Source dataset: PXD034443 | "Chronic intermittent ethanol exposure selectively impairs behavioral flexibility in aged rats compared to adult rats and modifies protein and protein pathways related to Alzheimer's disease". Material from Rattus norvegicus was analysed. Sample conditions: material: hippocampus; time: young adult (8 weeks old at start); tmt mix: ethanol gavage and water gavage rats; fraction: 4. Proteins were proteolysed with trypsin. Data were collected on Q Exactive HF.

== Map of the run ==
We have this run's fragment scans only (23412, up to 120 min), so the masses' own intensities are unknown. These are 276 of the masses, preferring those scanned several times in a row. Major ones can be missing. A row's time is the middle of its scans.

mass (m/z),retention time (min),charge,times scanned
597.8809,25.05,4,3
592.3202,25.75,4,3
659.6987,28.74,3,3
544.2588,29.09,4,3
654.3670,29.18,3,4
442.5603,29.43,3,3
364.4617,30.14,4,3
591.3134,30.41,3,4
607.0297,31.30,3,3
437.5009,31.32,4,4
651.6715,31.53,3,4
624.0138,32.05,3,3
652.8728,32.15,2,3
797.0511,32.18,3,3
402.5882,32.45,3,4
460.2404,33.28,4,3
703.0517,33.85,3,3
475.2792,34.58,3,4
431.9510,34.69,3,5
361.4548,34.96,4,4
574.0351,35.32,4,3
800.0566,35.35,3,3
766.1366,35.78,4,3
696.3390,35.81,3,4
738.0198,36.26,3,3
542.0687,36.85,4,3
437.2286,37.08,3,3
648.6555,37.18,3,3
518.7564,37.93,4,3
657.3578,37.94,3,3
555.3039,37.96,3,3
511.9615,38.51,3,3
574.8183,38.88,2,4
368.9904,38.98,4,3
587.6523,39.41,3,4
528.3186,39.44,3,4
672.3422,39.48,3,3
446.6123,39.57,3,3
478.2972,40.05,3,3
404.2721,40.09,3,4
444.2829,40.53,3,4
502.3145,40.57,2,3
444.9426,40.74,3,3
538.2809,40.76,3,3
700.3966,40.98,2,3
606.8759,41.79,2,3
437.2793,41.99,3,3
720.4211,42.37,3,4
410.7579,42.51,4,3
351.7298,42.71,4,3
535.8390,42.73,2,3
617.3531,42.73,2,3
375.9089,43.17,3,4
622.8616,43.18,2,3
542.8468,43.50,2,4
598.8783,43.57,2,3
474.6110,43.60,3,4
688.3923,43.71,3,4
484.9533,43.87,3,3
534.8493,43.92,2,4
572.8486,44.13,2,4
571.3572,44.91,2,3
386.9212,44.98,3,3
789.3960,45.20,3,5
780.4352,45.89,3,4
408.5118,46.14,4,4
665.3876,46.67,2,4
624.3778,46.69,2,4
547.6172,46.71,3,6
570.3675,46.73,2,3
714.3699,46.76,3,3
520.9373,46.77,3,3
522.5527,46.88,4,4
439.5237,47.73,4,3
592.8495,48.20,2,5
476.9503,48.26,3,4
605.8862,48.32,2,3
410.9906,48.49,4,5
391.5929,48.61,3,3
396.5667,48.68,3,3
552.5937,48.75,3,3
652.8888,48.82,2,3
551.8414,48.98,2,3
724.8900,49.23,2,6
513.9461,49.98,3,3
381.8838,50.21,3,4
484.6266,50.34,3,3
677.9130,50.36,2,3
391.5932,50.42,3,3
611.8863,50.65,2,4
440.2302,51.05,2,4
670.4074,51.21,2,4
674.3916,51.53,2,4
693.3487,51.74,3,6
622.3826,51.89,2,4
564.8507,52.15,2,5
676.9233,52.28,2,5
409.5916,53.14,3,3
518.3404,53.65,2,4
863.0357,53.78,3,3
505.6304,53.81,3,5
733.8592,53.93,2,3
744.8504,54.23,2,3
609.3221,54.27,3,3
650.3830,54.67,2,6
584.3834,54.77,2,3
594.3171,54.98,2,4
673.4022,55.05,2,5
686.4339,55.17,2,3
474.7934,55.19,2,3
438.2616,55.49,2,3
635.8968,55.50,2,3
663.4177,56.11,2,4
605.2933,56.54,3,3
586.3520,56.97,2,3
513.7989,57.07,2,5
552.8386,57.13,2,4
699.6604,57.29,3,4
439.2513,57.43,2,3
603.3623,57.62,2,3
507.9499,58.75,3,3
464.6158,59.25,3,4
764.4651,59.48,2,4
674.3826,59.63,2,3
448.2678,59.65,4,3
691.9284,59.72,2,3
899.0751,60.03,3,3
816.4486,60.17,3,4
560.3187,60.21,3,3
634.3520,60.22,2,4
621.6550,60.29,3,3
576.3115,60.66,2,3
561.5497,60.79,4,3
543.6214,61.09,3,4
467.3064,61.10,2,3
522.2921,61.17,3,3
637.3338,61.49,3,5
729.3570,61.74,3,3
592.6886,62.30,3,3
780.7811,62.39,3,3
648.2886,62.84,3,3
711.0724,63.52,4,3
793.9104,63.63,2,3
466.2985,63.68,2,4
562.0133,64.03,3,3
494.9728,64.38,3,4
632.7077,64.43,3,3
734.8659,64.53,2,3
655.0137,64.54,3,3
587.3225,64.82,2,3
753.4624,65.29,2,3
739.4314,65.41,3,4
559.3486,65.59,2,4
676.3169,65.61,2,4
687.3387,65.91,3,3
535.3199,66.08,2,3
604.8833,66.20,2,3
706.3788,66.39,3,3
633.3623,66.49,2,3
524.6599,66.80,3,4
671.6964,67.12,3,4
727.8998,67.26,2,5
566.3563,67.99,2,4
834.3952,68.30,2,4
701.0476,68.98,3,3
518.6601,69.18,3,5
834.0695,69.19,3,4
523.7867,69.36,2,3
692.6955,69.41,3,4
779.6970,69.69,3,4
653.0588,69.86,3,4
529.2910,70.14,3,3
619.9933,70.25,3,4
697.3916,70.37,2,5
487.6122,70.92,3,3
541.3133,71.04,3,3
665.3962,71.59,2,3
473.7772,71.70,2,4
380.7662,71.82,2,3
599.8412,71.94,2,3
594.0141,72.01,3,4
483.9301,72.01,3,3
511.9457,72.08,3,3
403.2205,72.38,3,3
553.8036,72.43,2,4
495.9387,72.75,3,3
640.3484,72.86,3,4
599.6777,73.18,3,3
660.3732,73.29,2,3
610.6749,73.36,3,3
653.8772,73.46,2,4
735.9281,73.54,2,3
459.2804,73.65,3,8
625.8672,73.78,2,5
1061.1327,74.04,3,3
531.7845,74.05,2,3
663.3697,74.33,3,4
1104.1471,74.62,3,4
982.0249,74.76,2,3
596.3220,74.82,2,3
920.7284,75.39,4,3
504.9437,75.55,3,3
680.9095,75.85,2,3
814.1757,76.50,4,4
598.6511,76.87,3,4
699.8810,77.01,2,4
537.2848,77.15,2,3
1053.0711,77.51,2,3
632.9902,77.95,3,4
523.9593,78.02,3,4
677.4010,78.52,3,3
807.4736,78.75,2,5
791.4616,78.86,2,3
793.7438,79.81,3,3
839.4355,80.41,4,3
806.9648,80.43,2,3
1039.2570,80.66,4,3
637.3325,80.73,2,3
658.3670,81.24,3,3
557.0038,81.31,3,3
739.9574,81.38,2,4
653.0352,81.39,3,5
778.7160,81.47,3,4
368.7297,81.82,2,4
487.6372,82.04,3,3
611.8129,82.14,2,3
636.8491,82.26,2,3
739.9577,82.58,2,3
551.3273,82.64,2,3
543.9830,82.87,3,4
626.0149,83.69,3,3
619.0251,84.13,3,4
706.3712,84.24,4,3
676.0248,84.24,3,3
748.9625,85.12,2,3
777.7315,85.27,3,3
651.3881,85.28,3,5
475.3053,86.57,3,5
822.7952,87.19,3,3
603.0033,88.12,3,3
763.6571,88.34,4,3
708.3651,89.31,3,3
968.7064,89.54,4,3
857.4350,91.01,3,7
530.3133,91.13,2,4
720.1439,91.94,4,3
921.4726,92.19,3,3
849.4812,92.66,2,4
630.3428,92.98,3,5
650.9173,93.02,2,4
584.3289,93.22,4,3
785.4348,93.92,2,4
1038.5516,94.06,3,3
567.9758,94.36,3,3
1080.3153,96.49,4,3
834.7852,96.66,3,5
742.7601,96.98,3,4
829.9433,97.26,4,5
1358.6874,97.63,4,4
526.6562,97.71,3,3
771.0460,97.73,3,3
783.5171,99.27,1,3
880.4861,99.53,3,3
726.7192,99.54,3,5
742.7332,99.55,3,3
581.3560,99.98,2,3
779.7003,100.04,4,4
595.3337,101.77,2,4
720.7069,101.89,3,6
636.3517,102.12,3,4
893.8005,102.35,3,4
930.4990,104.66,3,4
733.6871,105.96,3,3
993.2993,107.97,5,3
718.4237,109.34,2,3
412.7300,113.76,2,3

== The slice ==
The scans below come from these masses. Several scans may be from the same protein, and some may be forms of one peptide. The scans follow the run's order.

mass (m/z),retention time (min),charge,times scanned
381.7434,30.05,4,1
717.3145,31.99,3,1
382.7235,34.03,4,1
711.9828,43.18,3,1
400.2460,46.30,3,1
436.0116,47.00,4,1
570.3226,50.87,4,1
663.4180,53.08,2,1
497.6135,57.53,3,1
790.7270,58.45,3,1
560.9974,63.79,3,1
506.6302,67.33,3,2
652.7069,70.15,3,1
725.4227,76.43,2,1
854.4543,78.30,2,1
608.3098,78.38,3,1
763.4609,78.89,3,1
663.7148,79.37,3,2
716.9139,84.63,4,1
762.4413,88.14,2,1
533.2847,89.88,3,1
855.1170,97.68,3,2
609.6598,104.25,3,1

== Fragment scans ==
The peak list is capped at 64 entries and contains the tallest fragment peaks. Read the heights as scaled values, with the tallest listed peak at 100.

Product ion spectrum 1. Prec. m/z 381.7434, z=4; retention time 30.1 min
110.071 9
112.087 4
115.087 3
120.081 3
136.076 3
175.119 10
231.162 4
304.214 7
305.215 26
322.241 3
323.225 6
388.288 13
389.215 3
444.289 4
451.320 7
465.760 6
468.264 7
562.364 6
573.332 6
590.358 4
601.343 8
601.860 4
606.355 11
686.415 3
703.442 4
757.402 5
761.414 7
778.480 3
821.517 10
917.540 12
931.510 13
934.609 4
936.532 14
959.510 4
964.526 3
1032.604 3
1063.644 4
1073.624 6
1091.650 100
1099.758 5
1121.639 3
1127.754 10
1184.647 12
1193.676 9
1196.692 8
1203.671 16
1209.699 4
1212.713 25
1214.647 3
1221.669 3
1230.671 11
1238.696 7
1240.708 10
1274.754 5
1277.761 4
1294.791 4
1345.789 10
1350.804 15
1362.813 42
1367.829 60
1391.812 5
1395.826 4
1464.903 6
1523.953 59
Putative IDs:
1. (+304.21)-RELVDRK(+304.21) (prob. 0.70)
2. (+304.21)-REIVDRK(+304.21) (prob. 0.20)
Leucine and isoleucine cannot be told apart here.
Source protein: Spectrin beta chain (Sptbn1, A6JQC5)
Peak identities (best match): 1523.953 -> prec, 305.215 -> cleaved tag, 917.540 -> b5, 821.517 -> y4, 451.320 -> y1, 304.214 -> y2(2+), 573.332 -> b2-17, 562.364 -> a2, 934.609 -> y5, 1063.644 -> y6, 231.162 -> b1(2+), 590.358 -> b2, 703.442 -> b3, 112.087 -> R-17 immonium, 686.415 -> b3-17

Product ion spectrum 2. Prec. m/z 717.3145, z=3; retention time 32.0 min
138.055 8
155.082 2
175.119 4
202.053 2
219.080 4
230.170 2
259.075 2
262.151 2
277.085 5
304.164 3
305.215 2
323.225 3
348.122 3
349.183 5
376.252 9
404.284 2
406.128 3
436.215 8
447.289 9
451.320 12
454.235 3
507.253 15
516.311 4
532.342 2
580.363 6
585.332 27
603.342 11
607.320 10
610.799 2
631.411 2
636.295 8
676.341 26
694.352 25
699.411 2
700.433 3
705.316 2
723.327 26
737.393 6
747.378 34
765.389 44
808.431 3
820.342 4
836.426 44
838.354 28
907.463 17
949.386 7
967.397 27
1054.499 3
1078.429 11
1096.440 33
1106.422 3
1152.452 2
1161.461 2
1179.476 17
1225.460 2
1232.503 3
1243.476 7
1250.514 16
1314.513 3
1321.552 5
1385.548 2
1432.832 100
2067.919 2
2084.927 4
Putative IDs:
1. (+304.21)-AAC(+57.02)SAAAM(+15.99)EEDSEASSSR (prob. 0.99)
Source protein: Ubiquitin-protein ligase E3A (Ube3a, A0ABK0L068)
Peak identities: 765.389 -> b5, 836.426 -> b6, 747.378 -> b5-18, 1096.440 -> y10, 838.354 -> y8, 967.397 -> y9, 723.327 -> y7, 676.341 -> b4-18, 694.352 -> b4, 907.463 -> b7, 1179.476 -> y11-64, 1250.514 -> y12-64, 507.253 -> y5, 1078.429 -> y10-18, 607.320 -> b3, 447.289 -> b2, 376.252 -> b1, 436.215 -> y4, 636.295 -> y6, 949.386 -> y9-18, 1243.476 -> y11, 737.393 -> a5, 1321.552 -> y13-64, 277.085 -> internal M(+15.99)E, 349.183 -> y3, 175.119 -> y1, 820.342 -> y8-18, 219.080 -> internal AM(+15.99), 808.431 -> a6, 1314.513 -> y12, 1054.499 -> b8, 348.122 -> internal AM(+15.99)E, 406.128 -> internal M(+15.99)EE, 305.215 -> cleaved tag, 1225.460 -> y11-18, 262.151 -> y2, 705.316 -> y7-18, 259.075 -> internal M(+15.99)E-18, 1385.548 -> y13

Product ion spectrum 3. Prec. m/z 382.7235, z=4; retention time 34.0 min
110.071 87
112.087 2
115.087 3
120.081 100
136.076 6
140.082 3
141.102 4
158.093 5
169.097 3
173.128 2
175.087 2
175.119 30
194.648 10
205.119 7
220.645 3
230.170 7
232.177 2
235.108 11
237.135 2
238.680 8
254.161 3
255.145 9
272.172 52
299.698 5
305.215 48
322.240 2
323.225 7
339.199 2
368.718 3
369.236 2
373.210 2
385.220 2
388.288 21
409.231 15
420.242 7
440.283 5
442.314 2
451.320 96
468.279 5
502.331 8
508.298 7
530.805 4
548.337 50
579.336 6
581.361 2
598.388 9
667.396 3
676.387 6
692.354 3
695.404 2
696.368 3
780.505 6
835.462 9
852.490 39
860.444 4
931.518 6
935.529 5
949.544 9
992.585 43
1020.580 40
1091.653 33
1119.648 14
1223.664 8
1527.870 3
Putative IDs:
1. (+304.21)-YLRDPAVHPR (prob. 0.99)
Source protein: Nucleoporin NUP188 (Nup188, F1LRC6)
Peak identities: 110.071 -> H immonium, 272.172 -> y2, 305.215 -> cleaved tag, 992.585 -> a6, 1020.580 -> b6, 852.490 -> b4, 1091.653 -> a7, 175.119 -> y1, 409.231 -> y3, 1119.648 -> b7, 835.462 -> b4-17, 255.145 -> y2-17, 949.544 -> b5, 508.298 -> y4, 205.119 -> y3(2+), 579.336 -> y5, 676.387 -> y6, 136.076 -> Y immonium, 468.279 -> b1, 158.093 -> y1-17, 440.283 -> a1, 141.102 -> internal PA-28, 530.805 -> y9(2+), 169.097 -> internal PA, 254.161 -> y2-18, 1527.870 -> prec, 369.236 -> b3(2+), 112.087 -> R-17 immonium, 237.135 -> internal VH, 581.361 -> b2, 385.220 -> internal LRD

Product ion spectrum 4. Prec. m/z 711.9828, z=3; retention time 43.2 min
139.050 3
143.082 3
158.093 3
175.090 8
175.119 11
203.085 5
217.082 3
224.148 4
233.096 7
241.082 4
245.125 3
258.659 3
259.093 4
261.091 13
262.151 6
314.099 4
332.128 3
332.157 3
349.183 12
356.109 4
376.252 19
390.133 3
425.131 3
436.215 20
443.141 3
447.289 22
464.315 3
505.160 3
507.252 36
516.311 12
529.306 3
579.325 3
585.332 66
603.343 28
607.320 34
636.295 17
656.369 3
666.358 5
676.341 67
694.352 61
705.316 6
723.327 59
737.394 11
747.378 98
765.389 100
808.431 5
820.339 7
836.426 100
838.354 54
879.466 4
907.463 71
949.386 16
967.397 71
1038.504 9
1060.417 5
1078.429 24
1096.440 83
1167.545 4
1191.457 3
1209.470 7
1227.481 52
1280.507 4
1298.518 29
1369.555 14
Relative to scan 2, this peptide measures about 16.00 Da lighter. The peaks in common include that scan's y3, y4, y5, y6, y7, y8, y9 and y10. Moved by the same mass: that scan's b8 to 1038.504, y11 to 1227.481, y12 to 1298.518, y13 to 1369.555.
Putative IDs:
1. (+304.21)-AAC(+57.02)SAAAMEEDSEASSSR (prob. 0.99)
Source protein: Ubiquitin-protein ligase E3A (Ube3a, A0ABK0L068)
Peak identities: 836.426 -> b6, 765.389 -> b5, 747.378 -> b5-18, 1096.440 -> y10, 907.463 -> b7, 967.397 -> y9, 676.341 -> b4-18, 694.352 -> b4, 723.327 -> y7, 838.354 -> y8, 1227.481 -> y11, 507.252 -> y5, 607.320 -> b3, 1298.518 -> y12, 1078.429 -> y10-18, 447.289 -> b2, 436.215 -> y4, 376.252 -> b1, 636.295 -> y6, 949.386 -> y9-18, 1369.555 -> y13, 261.091 -> internal ME, 349.183 -> y3, 737.394 -> a5, 175.119 -> y1, 1038.504 -> b8, 175.090 -> internal AM-28, 1209.470 -> y11-18, 820.339 -> y8-18, 233.096 -> internal ME-28, 262.151 -> y2, 705.316 -> y7-18, 666.358 -> a4, 203.085 -> internal AM, 808.431 -> a6, 241.082 -> internal EE-18, 1280.507 -> y12-18, 1167.545 -> b9, 259.093 -> internal EE, 879.466 -> a7, 158.093 -> y1-17, 217.082 -> internal SE, 332.128 -> internal AME, 143.082 -> internal AA, 579.325 -> a3, 245.125 -> y2-17, 332.157 -> y3-17, 390.133 -> internal MEE, 505.160 -> internal MEED

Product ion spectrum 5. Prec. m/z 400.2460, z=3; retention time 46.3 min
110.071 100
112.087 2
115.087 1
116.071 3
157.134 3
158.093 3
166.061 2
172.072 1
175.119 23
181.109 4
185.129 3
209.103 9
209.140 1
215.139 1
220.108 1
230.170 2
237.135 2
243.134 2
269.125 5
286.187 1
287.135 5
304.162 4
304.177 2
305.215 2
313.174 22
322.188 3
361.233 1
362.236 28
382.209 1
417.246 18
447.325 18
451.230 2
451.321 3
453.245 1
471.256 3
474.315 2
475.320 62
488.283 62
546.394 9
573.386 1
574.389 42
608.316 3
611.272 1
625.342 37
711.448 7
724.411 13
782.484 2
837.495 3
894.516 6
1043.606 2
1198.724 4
Putative IDs:
1. (+304.21)-GLVHALER (prob. 0.99)
Source protein: Mitotic arrest deficient 1 like 1 (Mad1l1, A0A8I6A596)
Peak identities: 110.071 -> H immonium, 488.283 -> y4, 475.320 -> b2, 574.389 -> b3, 625.342 -> y5, 362.236 -> b1, 175.119 -> y1, 313.174 -> y5(2+), 447.325 -> a2, 417.246 -> y3, 724.411 -> y6, 546.394 -> a3, 209.103 -> internal HA, 711.448 -> b4, 287.135 -> y2-17, 304.162 -> y2, 1198.724 -> prec, 181.109 -> internal HA-28, 157.134 -> internal AL-28, 185.129 -> internal AL, 837.495 -> y7, 608.316 -> y5-17, 322.188 -> internal HAL, 471.256 -> y4-17, 158.093 -> y1-17, 305.215 -> cleaved tag, 451.230 -> internal HALE, 782.484 -> b5, 112.087 -> R-17 immonium, 237.135 -> internal VH, 243.134 -> internal LE, 215.139 -> internal LE-28, 209.140 -> internal VH-28

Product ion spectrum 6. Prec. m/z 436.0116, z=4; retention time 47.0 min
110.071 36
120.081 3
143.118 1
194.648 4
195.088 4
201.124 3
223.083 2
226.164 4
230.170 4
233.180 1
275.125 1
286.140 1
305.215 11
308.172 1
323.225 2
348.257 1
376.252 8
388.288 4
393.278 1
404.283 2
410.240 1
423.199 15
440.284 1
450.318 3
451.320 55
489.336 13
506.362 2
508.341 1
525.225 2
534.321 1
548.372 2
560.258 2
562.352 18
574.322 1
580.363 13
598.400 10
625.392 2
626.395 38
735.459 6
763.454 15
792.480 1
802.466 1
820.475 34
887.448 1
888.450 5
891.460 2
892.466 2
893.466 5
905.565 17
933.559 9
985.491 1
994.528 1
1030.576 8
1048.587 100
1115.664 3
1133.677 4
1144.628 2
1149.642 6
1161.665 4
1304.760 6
Putative IDs:
1. (+304.21)-ALHHGIDLEK(+304.21) (prob. 0.99)
Source protein: Aspartate--tRNA ligase, cytoplasmic (Dars1, P15178)
Peak identities: 1048.587 -> b7, 451.320 -> y1, 626.395 -> b3, 110.071 -> H immonium, 820.475 -> b5, 562.352 -> y2-18, 905.565 -> a6, 423.199 -> internal HGID, 763.454 -> b4, 489.336 -> b2, 580.363 -> y2, 305.215 -> cleaved tag, 598.400 -> a3, 933.559 -> b6, 1030.576 -> b7-18, 376.252 -> b1, 735.459 -> a4, 1133.677 -> a8, 195.088 -> internal HG, 1161.665 -> b8, 226.164 -> y1(2+), 308.172 -> internal HGI, 802.466 -> b5-18, 348.257 -> a1, 286.140 -> internal GID, 792.480 -> a5, 275.125 -> internal HH

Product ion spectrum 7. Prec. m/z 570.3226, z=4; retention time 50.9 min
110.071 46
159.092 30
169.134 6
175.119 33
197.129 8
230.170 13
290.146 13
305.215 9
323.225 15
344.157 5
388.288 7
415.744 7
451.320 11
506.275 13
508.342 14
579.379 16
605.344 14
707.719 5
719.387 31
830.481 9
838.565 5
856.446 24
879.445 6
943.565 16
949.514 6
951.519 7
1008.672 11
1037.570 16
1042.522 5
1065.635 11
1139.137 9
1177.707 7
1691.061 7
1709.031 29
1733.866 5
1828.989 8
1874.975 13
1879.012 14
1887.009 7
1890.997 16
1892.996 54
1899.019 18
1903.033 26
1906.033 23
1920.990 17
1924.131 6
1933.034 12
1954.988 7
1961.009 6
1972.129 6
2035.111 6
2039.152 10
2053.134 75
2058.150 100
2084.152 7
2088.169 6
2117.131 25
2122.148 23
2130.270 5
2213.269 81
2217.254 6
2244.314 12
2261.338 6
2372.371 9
Putative IDs:
1. (+304.21)-K(+304.21)EM(+15.99)IDK(+304.21)WEDR (prob. 0.90)
Source protein: Spectrin beta chain (Sptbn1, A6JQC5)
Peak identities: 175.119 -> y1, 159.092 -> W immonium, 1037.570 -> y5, 290.146 -> y2, 305.215 -> cleaved tag, 1177.707 -> b5-64, 1972.129 -> b8-17, 838.565 -> a2

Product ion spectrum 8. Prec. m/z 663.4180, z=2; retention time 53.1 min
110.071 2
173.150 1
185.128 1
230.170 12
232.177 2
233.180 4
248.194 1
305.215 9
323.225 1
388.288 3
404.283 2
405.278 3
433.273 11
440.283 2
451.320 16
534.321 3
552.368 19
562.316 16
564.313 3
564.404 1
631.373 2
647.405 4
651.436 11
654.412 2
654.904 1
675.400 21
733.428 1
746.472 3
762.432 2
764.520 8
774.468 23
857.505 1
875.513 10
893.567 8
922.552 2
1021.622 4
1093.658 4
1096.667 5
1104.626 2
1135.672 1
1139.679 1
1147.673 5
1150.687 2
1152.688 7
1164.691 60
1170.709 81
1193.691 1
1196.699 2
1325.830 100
Putative IDs:
1. (+304.21)-AGELSLK(+304.21) (prob. 0.99)
Source protein: CTTNBP2 N-terminal like (Cttnbp2nl, A0ABK0LXY2)
Peak identities: 1325.830 -> prec, 675.400 -> b4, 451.320 -> y1, 562.316 -> b3, 433.273 -> b2, 651.436 -> y3, 875.513 -> b6, 305.215 -> cleaved tag, 764.520 -> y4, 893.567 -> y5, 647.405 -> a4, 405.278 -> a2, 534.321 -> a3, 762.432 -> b5, 654.412 -> prec-18(2+), 857.505 -> b6-18, 654.904 -> prec-17(2+), 564.404 -> y2

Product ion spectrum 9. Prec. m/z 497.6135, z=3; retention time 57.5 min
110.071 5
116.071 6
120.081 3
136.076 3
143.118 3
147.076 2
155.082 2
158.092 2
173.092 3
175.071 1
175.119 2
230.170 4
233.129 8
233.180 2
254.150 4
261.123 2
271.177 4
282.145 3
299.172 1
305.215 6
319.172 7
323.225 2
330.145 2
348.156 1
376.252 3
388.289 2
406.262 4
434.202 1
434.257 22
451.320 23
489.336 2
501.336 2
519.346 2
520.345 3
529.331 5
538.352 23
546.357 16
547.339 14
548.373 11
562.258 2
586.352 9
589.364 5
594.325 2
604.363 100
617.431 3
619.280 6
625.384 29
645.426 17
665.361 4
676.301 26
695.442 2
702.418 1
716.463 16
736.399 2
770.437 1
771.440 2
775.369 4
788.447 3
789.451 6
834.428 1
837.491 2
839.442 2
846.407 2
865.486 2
Putative IDs:
1. (+304.21)-ALGVAVGGGADGSR (prob. 0.99)
Source protein: Syntaxin-18 (Stx18, Q68FW4)
Peak identities: 676.301 -> y8, 645.426 -> b4, 716.463 -> b5, 546.357 -> b3, 319.172 -> y3, 619.280 -> y7, 305.215 -> cleaved tag, 775.369 -> y9, 617.431 -> a4, 376.252 -> b1, 175.119 -> y1, 489.336 -> b2, 158.092 -> y1-17, 562.258 -> y6, 846.407 -> y10, 330.145 -> y8-17(2+), 434.202 -> y4

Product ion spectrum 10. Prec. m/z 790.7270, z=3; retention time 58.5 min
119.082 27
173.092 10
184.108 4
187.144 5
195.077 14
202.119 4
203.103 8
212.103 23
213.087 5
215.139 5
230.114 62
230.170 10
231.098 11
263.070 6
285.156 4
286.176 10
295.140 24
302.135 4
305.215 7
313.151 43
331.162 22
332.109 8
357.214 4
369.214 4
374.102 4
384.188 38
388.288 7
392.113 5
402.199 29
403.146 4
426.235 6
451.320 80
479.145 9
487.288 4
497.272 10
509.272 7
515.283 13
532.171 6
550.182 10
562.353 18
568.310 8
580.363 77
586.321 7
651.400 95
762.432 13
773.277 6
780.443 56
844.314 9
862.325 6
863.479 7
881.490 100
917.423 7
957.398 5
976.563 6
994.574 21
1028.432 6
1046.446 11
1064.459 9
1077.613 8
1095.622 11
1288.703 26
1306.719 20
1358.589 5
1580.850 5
Putative IDs:
1. TQTAIASEDM(+15.99)PNTLTEAEK(+304.21) (prob. 0.99)
Source protein: Spectrin beta chain (Sptbn1, A6JQC5)
Peak identities: 881.490 -> y5, 651.400 -> y3, 451.320 -> y1, 580.363 -> y2, 230.114 -> b2, 780.443 -> y4, 313.151 -> b3-18, 384.188 -> b4-18, 402.199 -> b4, 1288.703 -> y9-18, 212.103 -> b2-18, 331.162 -> b3, 994.574 -> y6, 1306.719 -> y9, 562.353 -> y2-18, 515.283 -> b5, 762.432 -> y4-18, 1095.622 -> y7, 231.098 -> internal TE, 1046.446 -> b10-18, 286.176 -> internal TAI, 497.272 -> b5-18, 173.092 -> internal TA, 479.145 -> internal SEDM(+15.99), 1064.459 -> b10, 1077.613 -> y7-18, 568.310 -> b6-18, 203.103 -> internal TE-28, 332.109 -> internal SED, 305.215 -> cleaved tag, 863.479 -> y5-18, 917.423 -> b9, 586.321 -> b6, 426.235 -> internal PNTL, 263.070 -> internal DM(+15.99), 976.563 -> y6-18, 213.087 -> b2-17, 1358.589 -> b13-18, 392.113 -> internal EDM(+15.99), 215.139 -> internal TL, 187.144 -> internal TL-28, 403.146 -> internal ASED, 374.102 -> internal EDM(+15.99)-18, 302.135 -> internal TEA, 487.288 -> a5, 357.214 -> internal TAIA, 202.119 -> a2

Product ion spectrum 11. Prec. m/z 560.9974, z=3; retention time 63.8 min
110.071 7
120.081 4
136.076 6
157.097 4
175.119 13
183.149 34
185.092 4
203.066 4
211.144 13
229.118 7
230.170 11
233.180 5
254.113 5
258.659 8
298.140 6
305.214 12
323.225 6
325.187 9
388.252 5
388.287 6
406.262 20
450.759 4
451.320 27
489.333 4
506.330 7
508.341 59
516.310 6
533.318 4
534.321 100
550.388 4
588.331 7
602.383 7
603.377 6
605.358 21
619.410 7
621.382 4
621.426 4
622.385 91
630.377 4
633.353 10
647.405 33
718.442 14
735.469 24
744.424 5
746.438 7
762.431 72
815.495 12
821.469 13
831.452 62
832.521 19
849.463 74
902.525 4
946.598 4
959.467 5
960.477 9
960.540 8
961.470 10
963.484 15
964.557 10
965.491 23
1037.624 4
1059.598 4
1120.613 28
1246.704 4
Putative IDs:
1. (+304.21)-TQIDSPLNGK(+304.21) (prob. 0.99)
Source protein: Vascular cell adhesion protein 1 (Vcam1, P29534)
Peak identities: 534.321 -> b2, 622.385 -> y3, 849.463 -> b5, 762.431 -> b4, 831.452 -> b5-18, 508.341 -> y2, 183.149 -> internal PL-28, 647.405 -> b3, 451.320 -> y1, 735.469 -> y4, 605.358 -> y3-17, 406.262 -> b1, 832.521 -> y5, 718.442 -> y4-17, 821.469 -> a5, 211.144 -> internal PL, 305.214 -> cleaved tag, 815.495 -> y5-17, 325.187 -> internal PLN, 619.410 -> a3, 506.330 -> a2, 229.118 -> internal ID, 516.310 -> b2-18, 744.424 -> b4-18, 157.097 -> internal SP-28, 902.525 -> y6-17, 203.066 -> internal DS, 185.092 -> internal SP, 630.377 -> b3-17, 1059.598 -> b7

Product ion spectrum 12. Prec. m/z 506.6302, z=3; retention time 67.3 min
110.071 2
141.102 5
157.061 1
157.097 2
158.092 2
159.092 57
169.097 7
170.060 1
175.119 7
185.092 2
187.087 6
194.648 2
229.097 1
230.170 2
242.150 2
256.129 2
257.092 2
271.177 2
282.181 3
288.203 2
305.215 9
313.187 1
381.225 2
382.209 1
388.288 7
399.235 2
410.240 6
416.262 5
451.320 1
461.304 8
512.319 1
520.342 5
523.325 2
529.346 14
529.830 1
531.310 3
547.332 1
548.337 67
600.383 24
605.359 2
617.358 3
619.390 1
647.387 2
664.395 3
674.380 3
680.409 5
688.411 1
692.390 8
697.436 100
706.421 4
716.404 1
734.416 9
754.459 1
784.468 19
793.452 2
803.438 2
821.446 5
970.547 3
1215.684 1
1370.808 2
Putative IDs:
1. DK(+304.21)WSPALQIR (prob. 0.99)
Source protein: Ubiquitin-conjugating enzyme E2 N (Ube2n, Q9EQX9)
Peak identities: 697.436 -> y6, 548.337 -> b2, 159.092 -> W immonium, 600.383 -> y5, 784.468 -> y7, 529.346 -> y4, 305.215 -> cleaved tag, 734.416 -> b3, 169.097 -> internal PA, 175.119 -> y1, 410.240 -> internal PALQ, 141.102 -> internal PA-28, 520.342 -> a2, 821.446 -> b4, 416.262 -> y3, 680.409 -> y6-17, 706.421 -> a3, 531.310 -> b2-17, 282.181 -> internal PAL, 970.547 -> y8, 242.150 -> internal LQ, 157.097 -> internal SP-28, 271.177 -> y2-17, 288.203 -> y2, 399.235 -> y3-17, 158.092 -> y1-17, 256.129 -> internal SPA, 793.452 -> a4, 803.438 -> b4-18, 523.325 -> internal PALQI, 185.092 -> internal SP, 313.187 -> internal ALQ, 716.404 -> b3-18, 619.390 -> internal K(+304.21)W, 512.319 -> y4-17

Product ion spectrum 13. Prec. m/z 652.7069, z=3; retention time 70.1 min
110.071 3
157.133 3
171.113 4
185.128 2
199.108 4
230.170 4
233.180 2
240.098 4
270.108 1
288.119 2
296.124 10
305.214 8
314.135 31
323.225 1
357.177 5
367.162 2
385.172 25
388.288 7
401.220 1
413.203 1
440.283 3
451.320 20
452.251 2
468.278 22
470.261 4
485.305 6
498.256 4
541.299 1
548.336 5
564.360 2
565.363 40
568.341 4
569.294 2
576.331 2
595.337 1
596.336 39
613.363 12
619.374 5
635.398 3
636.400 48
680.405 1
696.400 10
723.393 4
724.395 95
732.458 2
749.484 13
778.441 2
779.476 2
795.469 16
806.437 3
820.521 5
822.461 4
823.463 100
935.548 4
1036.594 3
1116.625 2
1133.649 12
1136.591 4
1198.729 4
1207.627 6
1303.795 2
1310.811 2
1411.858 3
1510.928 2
Putative IDs:
1. (+304.21)-YQQVPTDALANK(+304.21) (prob. 0.99)
Source protein: La ribonucleoprotein 1, translational regulator (Larp1, A0A8I6GJC3)
Peak identities: 823.463 -> b4, 724.395 -> b3, 636.400 -> y3, 565.363 -> y2, 596.336 -> b2, 314.135 -> internal PTD, 385.172 -> internal PTDA, 468.278 -> b1, 451.320 -> y1, 795.469 -> a4, 749.484 -> y4, 1133.649 -> y8, 696.400 -> a3, 296.124 -> internal PTD-18, 305.214 -> cleaved tag, 1207.627 -> b8, 820.521 -> y5, 619.374 -> y3-17, 548.336 -> y2-17, 199.108 -> internal PT, 1136.591 -> b7, 171.113 -> internal PT-28, 935.548 -> y6, 498.256 -> internal PTDAL, 568.341 -> a2, 1036.594 -> y7, 806.437 -> b4-17, 157.133 -> internal AL-28, 440.283 -> a1, 1116.625 -> y8-17, 185.128 -> internal AL, 288.119 -> internal TDA, 569.294 -> internal PTDALA, 732.458 -> y4-17, 270.108 -> internal TDA-18, 413.203 -> internal VPTD

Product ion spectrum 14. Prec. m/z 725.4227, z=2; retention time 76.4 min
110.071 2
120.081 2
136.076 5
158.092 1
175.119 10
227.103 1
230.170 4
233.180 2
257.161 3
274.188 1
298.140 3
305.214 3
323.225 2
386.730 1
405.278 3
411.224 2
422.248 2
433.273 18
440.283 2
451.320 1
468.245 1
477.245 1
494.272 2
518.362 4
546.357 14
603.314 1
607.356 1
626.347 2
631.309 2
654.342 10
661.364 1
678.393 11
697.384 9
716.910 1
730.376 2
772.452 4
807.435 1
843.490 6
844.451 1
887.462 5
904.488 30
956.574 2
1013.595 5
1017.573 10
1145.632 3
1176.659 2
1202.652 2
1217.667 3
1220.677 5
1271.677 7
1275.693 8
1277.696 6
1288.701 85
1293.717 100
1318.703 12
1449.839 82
Putative IDs:
1. (+304.21)-QIPEALGYVR (prob. 0.99)
Source protein: Tetratricopeptide repeat protein 7B (Ttc7b, A0A8I6A7F1)
Peak identities: 1449.839 -> prec, 904.488 -> y8, 433.273 -> b1, 546.357 -> b2, 678.393 -> y6, 1017.573 -> y9, 175.119 -> y1, 843.490 -> b5, 136.076 -> Y immonium, 1013.595 -> b7, 887.462 -> y8-17, 772.452 -> b4, 518.362 -> a2, 298.140 -> internal PEA, 405.278 -> a1, 305.214 -> cleaved tag, 257.161 -> y2-17, 631.309 -> internal PEALGY, 956.574 -> b6, 1176.659 -> b8, 494.272 -> y4, 411.224 -> internal IPEA, 716.910 -> prec-17(2+), 607.356 -> y5, 158.092 -> y1-17, 807.435 -> y7, 661.364 -> y6-17, 468.245 -> internal PEALG, 274.188 -> y2, 477.245 -> y4-17

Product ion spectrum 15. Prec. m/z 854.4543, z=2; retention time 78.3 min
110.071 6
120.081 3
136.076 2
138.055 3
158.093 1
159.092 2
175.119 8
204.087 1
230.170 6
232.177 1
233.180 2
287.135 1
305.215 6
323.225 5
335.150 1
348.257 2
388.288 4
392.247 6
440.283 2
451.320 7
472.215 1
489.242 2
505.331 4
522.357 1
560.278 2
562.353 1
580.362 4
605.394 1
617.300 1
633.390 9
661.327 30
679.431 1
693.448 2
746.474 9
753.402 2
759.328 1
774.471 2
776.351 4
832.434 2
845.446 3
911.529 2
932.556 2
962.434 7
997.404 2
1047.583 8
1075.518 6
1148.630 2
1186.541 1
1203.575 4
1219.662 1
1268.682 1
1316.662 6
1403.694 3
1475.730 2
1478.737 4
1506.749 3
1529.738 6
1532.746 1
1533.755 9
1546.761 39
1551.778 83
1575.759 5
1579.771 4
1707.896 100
Putative IDs:
1. (+304.21)-SLQLWDTAGQER (prob. 0.99)
Source protein: Ras-related protein Rab-34 (Rab34, Q5U1Y1)
Peak identities: 1707.896 -> prec, 661.327 -> y6, 746.474 -> b4, 633.390 -> b3, 175.119 -> y1, 1047.583 -> b6, 962.434 -> y8, 305.215 -> cleaved tag, 1075.518 -> y9, 1316.662 -> y11, 392.247 -> b1, 1203.575 -> y10, 776.351 -> y7, 505.331 -> b2, 845.446 -> prec-18(2+), 159.092 -> W immonium, 932.556 -> b5, 1148.630 -> b7, 560.278 -> y5, 489.242 -> y4, 605.394 -> a3, 1219.662 -> b8, 1186.541 -> y10-17, 759.328 -> y7-17, 287.135 -> y2-17, 472.215 -> y4-17, 158.093 -> y1-17

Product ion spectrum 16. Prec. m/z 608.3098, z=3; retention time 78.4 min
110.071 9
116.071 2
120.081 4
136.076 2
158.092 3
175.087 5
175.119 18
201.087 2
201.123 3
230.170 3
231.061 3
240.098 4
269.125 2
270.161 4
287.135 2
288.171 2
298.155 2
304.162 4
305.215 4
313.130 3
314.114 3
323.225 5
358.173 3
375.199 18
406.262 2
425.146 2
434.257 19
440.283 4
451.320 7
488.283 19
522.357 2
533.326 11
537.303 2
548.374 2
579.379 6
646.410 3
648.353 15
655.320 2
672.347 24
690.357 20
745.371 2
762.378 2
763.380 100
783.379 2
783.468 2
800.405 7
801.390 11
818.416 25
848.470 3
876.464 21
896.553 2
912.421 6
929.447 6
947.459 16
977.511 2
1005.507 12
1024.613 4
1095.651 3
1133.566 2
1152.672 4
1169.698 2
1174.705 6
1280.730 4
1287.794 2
Putative IDs:
1. (+304.21)-EVDDLEQW(+15.99)IAER (prob. 0.90)
Source protein: Spectrin beta chain (Sptbn1, A6JQC5)
Peak identities: 763.380 -> b4, 818.416 -> y6, 672.347 -> y5-18, 876.464 -> b5, 690.357 -> y5, 434.257 -> b1, 488.283 -> y4, 175.119 -> y1, 375.199 -> y3, 947.459 -> y7, 648.353 -> b3, 1005.507 -> b6, 801.390 -> y6-17, 533.326 -> b2, 800.405 -> y6-18, 929.447 -> y7-18, 305.215 -> cleaved tag, 304.162 -> y2, 848.470 -> a5, 158.092 -> y1-17, 231.061 -> internal DD, 358.173 -> y3-17, 745.371 -> b4-18, 1133.566 -> b7, 977.511 -> a6, 406.262 -> a1, 201.087 -> internal AE, 287.135 -> y2-17

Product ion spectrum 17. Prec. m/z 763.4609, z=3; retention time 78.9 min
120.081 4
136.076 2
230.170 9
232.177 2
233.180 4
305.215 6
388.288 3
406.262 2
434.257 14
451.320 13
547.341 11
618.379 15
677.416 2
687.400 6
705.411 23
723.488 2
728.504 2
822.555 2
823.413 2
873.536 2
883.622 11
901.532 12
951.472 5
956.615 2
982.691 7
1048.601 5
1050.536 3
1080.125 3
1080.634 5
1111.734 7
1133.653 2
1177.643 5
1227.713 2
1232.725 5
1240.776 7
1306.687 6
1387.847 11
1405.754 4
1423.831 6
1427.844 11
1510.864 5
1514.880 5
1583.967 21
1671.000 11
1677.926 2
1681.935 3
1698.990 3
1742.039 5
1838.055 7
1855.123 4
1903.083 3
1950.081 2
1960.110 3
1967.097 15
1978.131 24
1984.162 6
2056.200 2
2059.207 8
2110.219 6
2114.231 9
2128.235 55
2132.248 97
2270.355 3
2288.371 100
Putative IDs:
1. (+304.21)-ELASPVFEEVK(+304.21)K(+304.21) (prob. 0.99)
Source protein: tryptophan--tRNA ligase (Wars2, F1M8H2)
Peak identities: 2288.371 -> prec, 705.411 -> b4, 1583.967 -> y8, 618.379 -> b3, 434.257 -> b1, 451.320 -> y1, 901.532 -> b6, 1387.847 -> y6, 883.622 -> y2, 1671.000 -> y9, 547.341 -> b2, 982.691 -> y3, 1838.055 -> b11, 1111.734 -> y4, 1240.776 -> y5, 687.400 -> b4-18, 1306.687 -> b9, 305.215 -> cleaved tag, 1742.039 -> y10, 1048.601 -> b7, 1177.643 -> b8, 1405.754 -> b10, 1855.123 -> y11, 120.081 -> F immonium, 677.416 -> a4, 873.536 -> a6, 406.262 -> a1

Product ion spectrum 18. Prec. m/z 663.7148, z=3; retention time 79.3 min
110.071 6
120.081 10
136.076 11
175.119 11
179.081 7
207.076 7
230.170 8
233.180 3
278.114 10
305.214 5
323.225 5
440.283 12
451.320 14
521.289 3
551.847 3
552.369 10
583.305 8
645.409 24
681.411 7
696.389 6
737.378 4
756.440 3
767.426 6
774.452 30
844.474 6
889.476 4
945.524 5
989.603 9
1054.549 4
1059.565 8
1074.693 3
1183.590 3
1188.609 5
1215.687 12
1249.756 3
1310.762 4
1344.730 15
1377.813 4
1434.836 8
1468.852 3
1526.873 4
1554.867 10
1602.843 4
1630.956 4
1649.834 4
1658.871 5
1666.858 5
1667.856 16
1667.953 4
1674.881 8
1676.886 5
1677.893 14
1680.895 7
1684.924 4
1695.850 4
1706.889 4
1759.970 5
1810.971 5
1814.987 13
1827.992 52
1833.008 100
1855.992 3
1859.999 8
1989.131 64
Putative IDs:
1. (+304.21)-SEFK(+304.21)DEPLLFR (prob. 0.99)
Source protein: a variant or close relative of Phosphatidylinositol 3,4,5-trisphosphate-dependent Rac exchanger 1 protein (Prex1, A0A8I6GLR6)
Peak identities: 1989.131 -> prec, 774.452 -> y6, 645.409 -> y5, 1344.730 -> b6, 1215.687 -> b5, 175.119 -> y1, 1554.867 -> b8, 120.081 -> F immonium, 305.214 -> cleaved tag, 1667.953 -> b9, 889.476 -> y7, 1526.873 -> a8, 1468.852 -> y9, 521.289 -> b2, 756.440 -> y6-18

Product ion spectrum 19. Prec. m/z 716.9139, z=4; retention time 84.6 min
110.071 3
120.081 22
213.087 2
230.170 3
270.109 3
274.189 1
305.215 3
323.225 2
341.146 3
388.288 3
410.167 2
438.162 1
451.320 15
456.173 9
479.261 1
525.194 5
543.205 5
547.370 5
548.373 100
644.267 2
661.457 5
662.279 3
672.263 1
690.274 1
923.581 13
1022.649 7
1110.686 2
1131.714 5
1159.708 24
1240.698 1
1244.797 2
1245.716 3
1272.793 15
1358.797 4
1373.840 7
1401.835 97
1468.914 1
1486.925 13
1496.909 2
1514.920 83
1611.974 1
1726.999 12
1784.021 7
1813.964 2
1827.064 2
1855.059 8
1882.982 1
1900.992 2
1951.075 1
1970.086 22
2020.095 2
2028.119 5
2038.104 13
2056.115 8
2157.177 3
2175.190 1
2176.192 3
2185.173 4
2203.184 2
Putative IDs:
1. (+304.21)-AK(+304.21)DVHLEIPDGADSFIPK(+304.21) (prob. 0.99)
Source protein: RAB11-binding protein RELCH (Relch, A0A8I5ZRA1)
Peak identities: 548.373 -> y2, 1401.835 -> b7, 1514.920 -> b8, 1159.708 -> b5, 120.081 -> F immonium, 1970.086 -> b13, 1272.793 -> b6, 451.320 -> y1, 923.581 -> b3, 1486.925 -> a8, 1726.999 -> b10, 456.173 -> internal PDGAD, 1855.059 -> b12, 1373.840 -> a7, 1022.649 -> b4, 1784.021 -> b11, 661.457 -> y3, 1131.714 -> a5, 543.205 -> internal PDGADS, 110.071 -> H immonium, 305.215 -> cleaved tag, 341.146 -> internal PDGA, 270.109 -> internal PDG, 1496.909 -> b8-18, 1827.064 -> a12, 1244.797 -> a6, 213.087 -> internal PD, 1611.974 -> b9, 479.261 -> internal VHLE

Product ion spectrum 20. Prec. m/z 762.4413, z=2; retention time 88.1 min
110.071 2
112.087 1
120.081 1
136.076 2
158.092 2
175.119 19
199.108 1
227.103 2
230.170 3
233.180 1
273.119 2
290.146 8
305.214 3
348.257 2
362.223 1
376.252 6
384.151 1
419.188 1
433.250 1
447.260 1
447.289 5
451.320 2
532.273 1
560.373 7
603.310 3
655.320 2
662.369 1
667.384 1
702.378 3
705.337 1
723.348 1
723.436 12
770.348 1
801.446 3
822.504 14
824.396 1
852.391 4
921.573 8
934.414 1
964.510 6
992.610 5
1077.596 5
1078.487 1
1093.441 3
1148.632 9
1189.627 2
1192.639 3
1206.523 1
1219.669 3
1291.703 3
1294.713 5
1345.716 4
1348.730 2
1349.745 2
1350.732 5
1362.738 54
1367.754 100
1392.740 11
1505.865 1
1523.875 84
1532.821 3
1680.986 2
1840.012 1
Putative IDs:
1. (+304.21)-AALYVVAIEDR (prob. 0.99)
Source protein: Protein arginine methyltransferase 8 (Prmt8, A0ABK0M8P3)
Peak identities: 1523.875 -> prec, 175.119 -> y1, 822.504 -> b5, 723.436 -> b4, 1148.632 -> y10, 290.146 -> y2, 921.573 -> b6, 560.373 -> b3, 376.252 -> b1, 964.510 -> y8, 1077.596 -> y9, 447.289 -> b2, 992.610 -> b7, 801.446 -> y7, 702.378 -> y6, 603.310 -> y5, 305.214 -> cleaved tag, 348.257 -> a1, 136.076 -> Y immonium, 273.119 -> y2-17, 158.092 -> y1-17, 532.273 -> y4, 447.260 -> internal ALYV, 112.087 -> R-17 immonium, 419.188 -> y3

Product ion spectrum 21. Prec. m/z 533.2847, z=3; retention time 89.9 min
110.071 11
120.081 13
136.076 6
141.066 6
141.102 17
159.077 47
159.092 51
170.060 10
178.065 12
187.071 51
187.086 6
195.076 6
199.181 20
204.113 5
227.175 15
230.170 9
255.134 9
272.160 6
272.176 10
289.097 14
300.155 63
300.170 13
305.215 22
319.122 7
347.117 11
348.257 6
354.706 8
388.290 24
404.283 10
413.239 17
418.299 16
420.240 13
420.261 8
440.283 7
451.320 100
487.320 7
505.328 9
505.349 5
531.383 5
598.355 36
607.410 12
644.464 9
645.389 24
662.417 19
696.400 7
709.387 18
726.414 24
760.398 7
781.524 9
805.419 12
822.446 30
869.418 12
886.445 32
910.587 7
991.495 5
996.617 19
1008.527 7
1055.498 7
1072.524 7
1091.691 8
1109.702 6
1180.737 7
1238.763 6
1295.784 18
Putative IDs:
1. DALLLWC(+57.02)QM(+15.99)K(+304.21) (prob. 0.99)
Source protein: Spectrin beta chain (Sptbn1, A6JQC5)
Peak identities: 451.320 -> y1, 300.155 -> b3, 187.071 -> b2, 159.092 -> W immonium, 159.077 -> a2, 598.355 -> y2, 886.445 -> y4, 822.446 -> y4-64, 726.414 -> y3, 305.215 -> cleaved tag, 199.181 -> internal LL-28, 662.417 -> y3-64, 709.387 -> y3-17, 413.239 -> b4, 227.175 -> internal LL, 289.097 -> internal C(+57.02)Q, 300.170 -> internal LW, 869.418 -> y4-17, 347.117 -> internal WC(+57.02), 272.176 -> internal LW-28, 1008.527 -> y5-64, 1055.498 -> y5-17, 319.122 -> internal WC(+57.02)-28, 1072.524 -> y5, 272.160 -> a3

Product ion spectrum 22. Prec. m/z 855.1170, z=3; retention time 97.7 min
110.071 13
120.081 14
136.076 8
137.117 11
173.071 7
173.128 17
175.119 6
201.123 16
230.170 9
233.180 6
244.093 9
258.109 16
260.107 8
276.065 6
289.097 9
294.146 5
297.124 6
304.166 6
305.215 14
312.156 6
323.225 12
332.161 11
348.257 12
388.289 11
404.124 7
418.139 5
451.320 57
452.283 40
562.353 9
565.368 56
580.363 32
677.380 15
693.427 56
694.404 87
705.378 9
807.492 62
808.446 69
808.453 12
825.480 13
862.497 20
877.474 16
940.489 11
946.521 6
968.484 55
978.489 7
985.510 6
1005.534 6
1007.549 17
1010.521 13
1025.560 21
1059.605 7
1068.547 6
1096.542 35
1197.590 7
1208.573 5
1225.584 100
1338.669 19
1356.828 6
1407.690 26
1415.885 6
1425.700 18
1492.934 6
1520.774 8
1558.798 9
Putative IDs:
1. (+304.21)-FLQDC(+57.02)QELSLW(+31.99)INEK(+304.21) (prob. 0.90)
Source protein: Spectrin beta chain (Sptbn1, A6JQC5)
Peak identities: 1225.584 -> b7, 694.404 -> y3, 807.492 -> y4, 451.320 -> y1, 565.368 -> b2, 693.427 -> b3, 968.484 -> b5, 452.283 -> b1, 1096.542 -> b6, 580.363 -> y2, 1407.690 -> b9-18, 1025.560 -> y5, 1338.669 -> b8, 1425.700 -> b9, 173.128 -> internal LS-28, 1007.549 -> y5-18, 258.109 -> internal QE, 201.123 -> internal LS, 677.380 -> y3-17, 305.215 -> cleaved tag, 120.081 -> F immonium, 808.453 -> b4, 940.489 -> a5, 332.161 -> internal LW(+31.99), 562.353 -> y2-18, 289.097 -> internal C(+57.02)Q, 244.093 -> internal QD, 1520.774 -> b10-18, 404.124 -> internal QDC(+57.02), 1197.590 -> a7, 1068.547 -> a6, 276.065 -> internal DC(+57.02), 304.166 -> internal LW(+31.99)-28, 418.139 -> internal C(+57.02)QE

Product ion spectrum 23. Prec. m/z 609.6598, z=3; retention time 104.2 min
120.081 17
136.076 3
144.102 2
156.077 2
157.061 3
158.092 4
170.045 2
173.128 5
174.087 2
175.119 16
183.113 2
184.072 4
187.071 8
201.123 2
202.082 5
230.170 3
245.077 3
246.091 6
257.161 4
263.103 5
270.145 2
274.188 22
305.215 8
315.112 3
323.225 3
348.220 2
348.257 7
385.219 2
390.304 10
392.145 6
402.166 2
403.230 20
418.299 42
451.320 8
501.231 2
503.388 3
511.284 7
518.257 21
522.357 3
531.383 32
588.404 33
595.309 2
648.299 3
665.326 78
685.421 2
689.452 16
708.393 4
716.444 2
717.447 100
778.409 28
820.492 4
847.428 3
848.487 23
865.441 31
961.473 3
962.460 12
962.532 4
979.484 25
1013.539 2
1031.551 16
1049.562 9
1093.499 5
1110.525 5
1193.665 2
Putative IDs:
1. (+304.21)-LIGEMNSLFDEVR (prob. 0.99)
Source protein: Syntaxin-18 (Stx18, Q68FW4)
Peak identities: 717.447 -> b4, 665.326 -> y5, 418.299 -> b1, 588.404 -> b3, 531.383 -> b2, 865.441 -> y7, 778.409 -> y6, 979.484 -> y8, 848.487 -> b5, 274.188 -> y2, 518.257 -> y4, 403.230 -> y3, 120.081 -> F immonium, 689.452 -> a4, 175.119 -> y1, 1031.551 -> b7-18, 962.460 -> y8-17, 390.304 -> a1, 1049.562 -> b7, 305.215 -> cleaved tag, 187.071 -> internal GE, 246.091 -> internal MN, 392.145 -> internal FDE, 202.082 -> internal NS, 173.128 -> internal SL-28, 1110.525 -> y9, 1093.499 -> y9-17, 263.103 -> internal FD, 820.492 -> a5, 962.532 -> b6, 158.092 -> y1-17, 257.161 -> y2-17, 184.072 -> internal NS-18, 961.473 -> y8-18, 245.077 -> internal DE, 503.388 -> a2, 648.299 -> y5-17, 847.428 -> y7-18, 201.123 -> internal SL, 385.219 -> y3-18, 501.231 -> y4-17, 174.087 -> internal NS-28, 183.113 -> internal SL-18

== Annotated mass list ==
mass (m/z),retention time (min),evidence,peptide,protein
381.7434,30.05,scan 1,(+304.21)-RELVDRK(+304.21) (I or L uncertain),Sptbn1
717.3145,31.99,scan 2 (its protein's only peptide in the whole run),(+304.21)-AAC(+57.02)SAAAM(+15.99)EEDSEASSSR,Ube3a (rests on one peptide)
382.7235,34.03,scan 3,(+304.21)-YLRDPAVHPR,Nup188
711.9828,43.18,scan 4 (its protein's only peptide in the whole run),(+304.21)-AAC(+57.02)SAAAMEEDSEASSSR,Ube3a (rests on one peptide)
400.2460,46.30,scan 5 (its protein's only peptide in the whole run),(+304.21)-GLVHALER,Mad1l1 (rests on one peptide)
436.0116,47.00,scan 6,(+304.21)-ALHHGIDLEK(+304.21),Dars1
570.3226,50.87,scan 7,(+304.21)-K(+304.21)EM(+15.99)IDK(+304.21)WEDR,Sptbn1
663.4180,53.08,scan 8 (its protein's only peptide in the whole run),(+304.21)-AGELSLK(+304.21),Cttnbp2nl (rests on one peptide)
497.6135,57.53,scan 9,(+304.21)-ALGVAVGGGADGSR,Stx18
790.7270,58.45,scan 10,TQTAIASEDM(+15.99)PNTLTEAEK(+304.21),Sptbn1
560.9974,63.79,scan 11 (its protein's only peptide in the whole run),(+304.21)-TQIDSPLNGK(+304.21),Vcam1 (rests on one peptide)
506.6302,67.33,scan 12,DK(+304.21)WSPALQIR,Ube2n
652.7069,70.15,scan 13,(+304.21)-YQQVPTDALANK(+304.21),Larp1
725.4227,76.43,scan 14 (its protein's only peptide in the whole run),(+304.21)-QIPEALGYVR,Ttc7b (rests on one peptide)
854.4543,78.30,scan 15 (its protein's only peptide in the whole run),(+304.21)-SLQLWDTAGQER,Rab34 (rests on one peptide)
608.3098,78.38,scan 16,(+304.21)-EVDDLEQW(+15.99)IAER,Sptbn1
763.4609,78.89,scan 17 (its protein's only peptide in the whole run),(+304.21)-ELASPVFEEVK(+304.21)K(+304.21),Wars2 (rests on one peptide)
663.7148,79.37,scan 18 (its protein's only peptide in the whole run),(+304.21)-SEFK(+304.21)DEPLLFR,a variant or close relative of Prex1 (rests on one peptide)
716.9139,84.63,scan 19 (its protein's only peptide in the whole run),(+304.21)-AK(+304.21)DVHLEIPDGADSFIPK(+304.21),Relch (rests on one peptide)
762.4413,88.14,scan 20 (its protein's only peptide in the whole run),(+304.21)-AALYVVAIEDR,Prmt8 (rests on one peptide)
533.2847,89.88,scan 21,DALLLWC(+57.02)QM(+15.99)K(+304.21),Sptbn1
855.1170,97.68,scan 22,(+304.21)-FLQDC(+57.02)QELSLW(+31.99)INEK(+304.21),Sptbn1
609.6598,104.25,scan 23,(+304.21)-LIGEMNSLFDEVR,Stx18

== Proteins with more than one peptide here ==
- Scans 1, 7, 10, 16, 21 and 22: 6 peptides of Spectrin beta chain (Sptbn1, A6JQC5). These scans cover residues 177-186, 941-947, 1081-1099, 1280-1294, 1706-1717 and 2000-2009 of its 2363 residues.
- Scans 9 and 23: 2 peptides of Syntaxin-18 (Stx18, Q68FW4). These scans cover residues 22-35 and 241-253 of its 334 residues.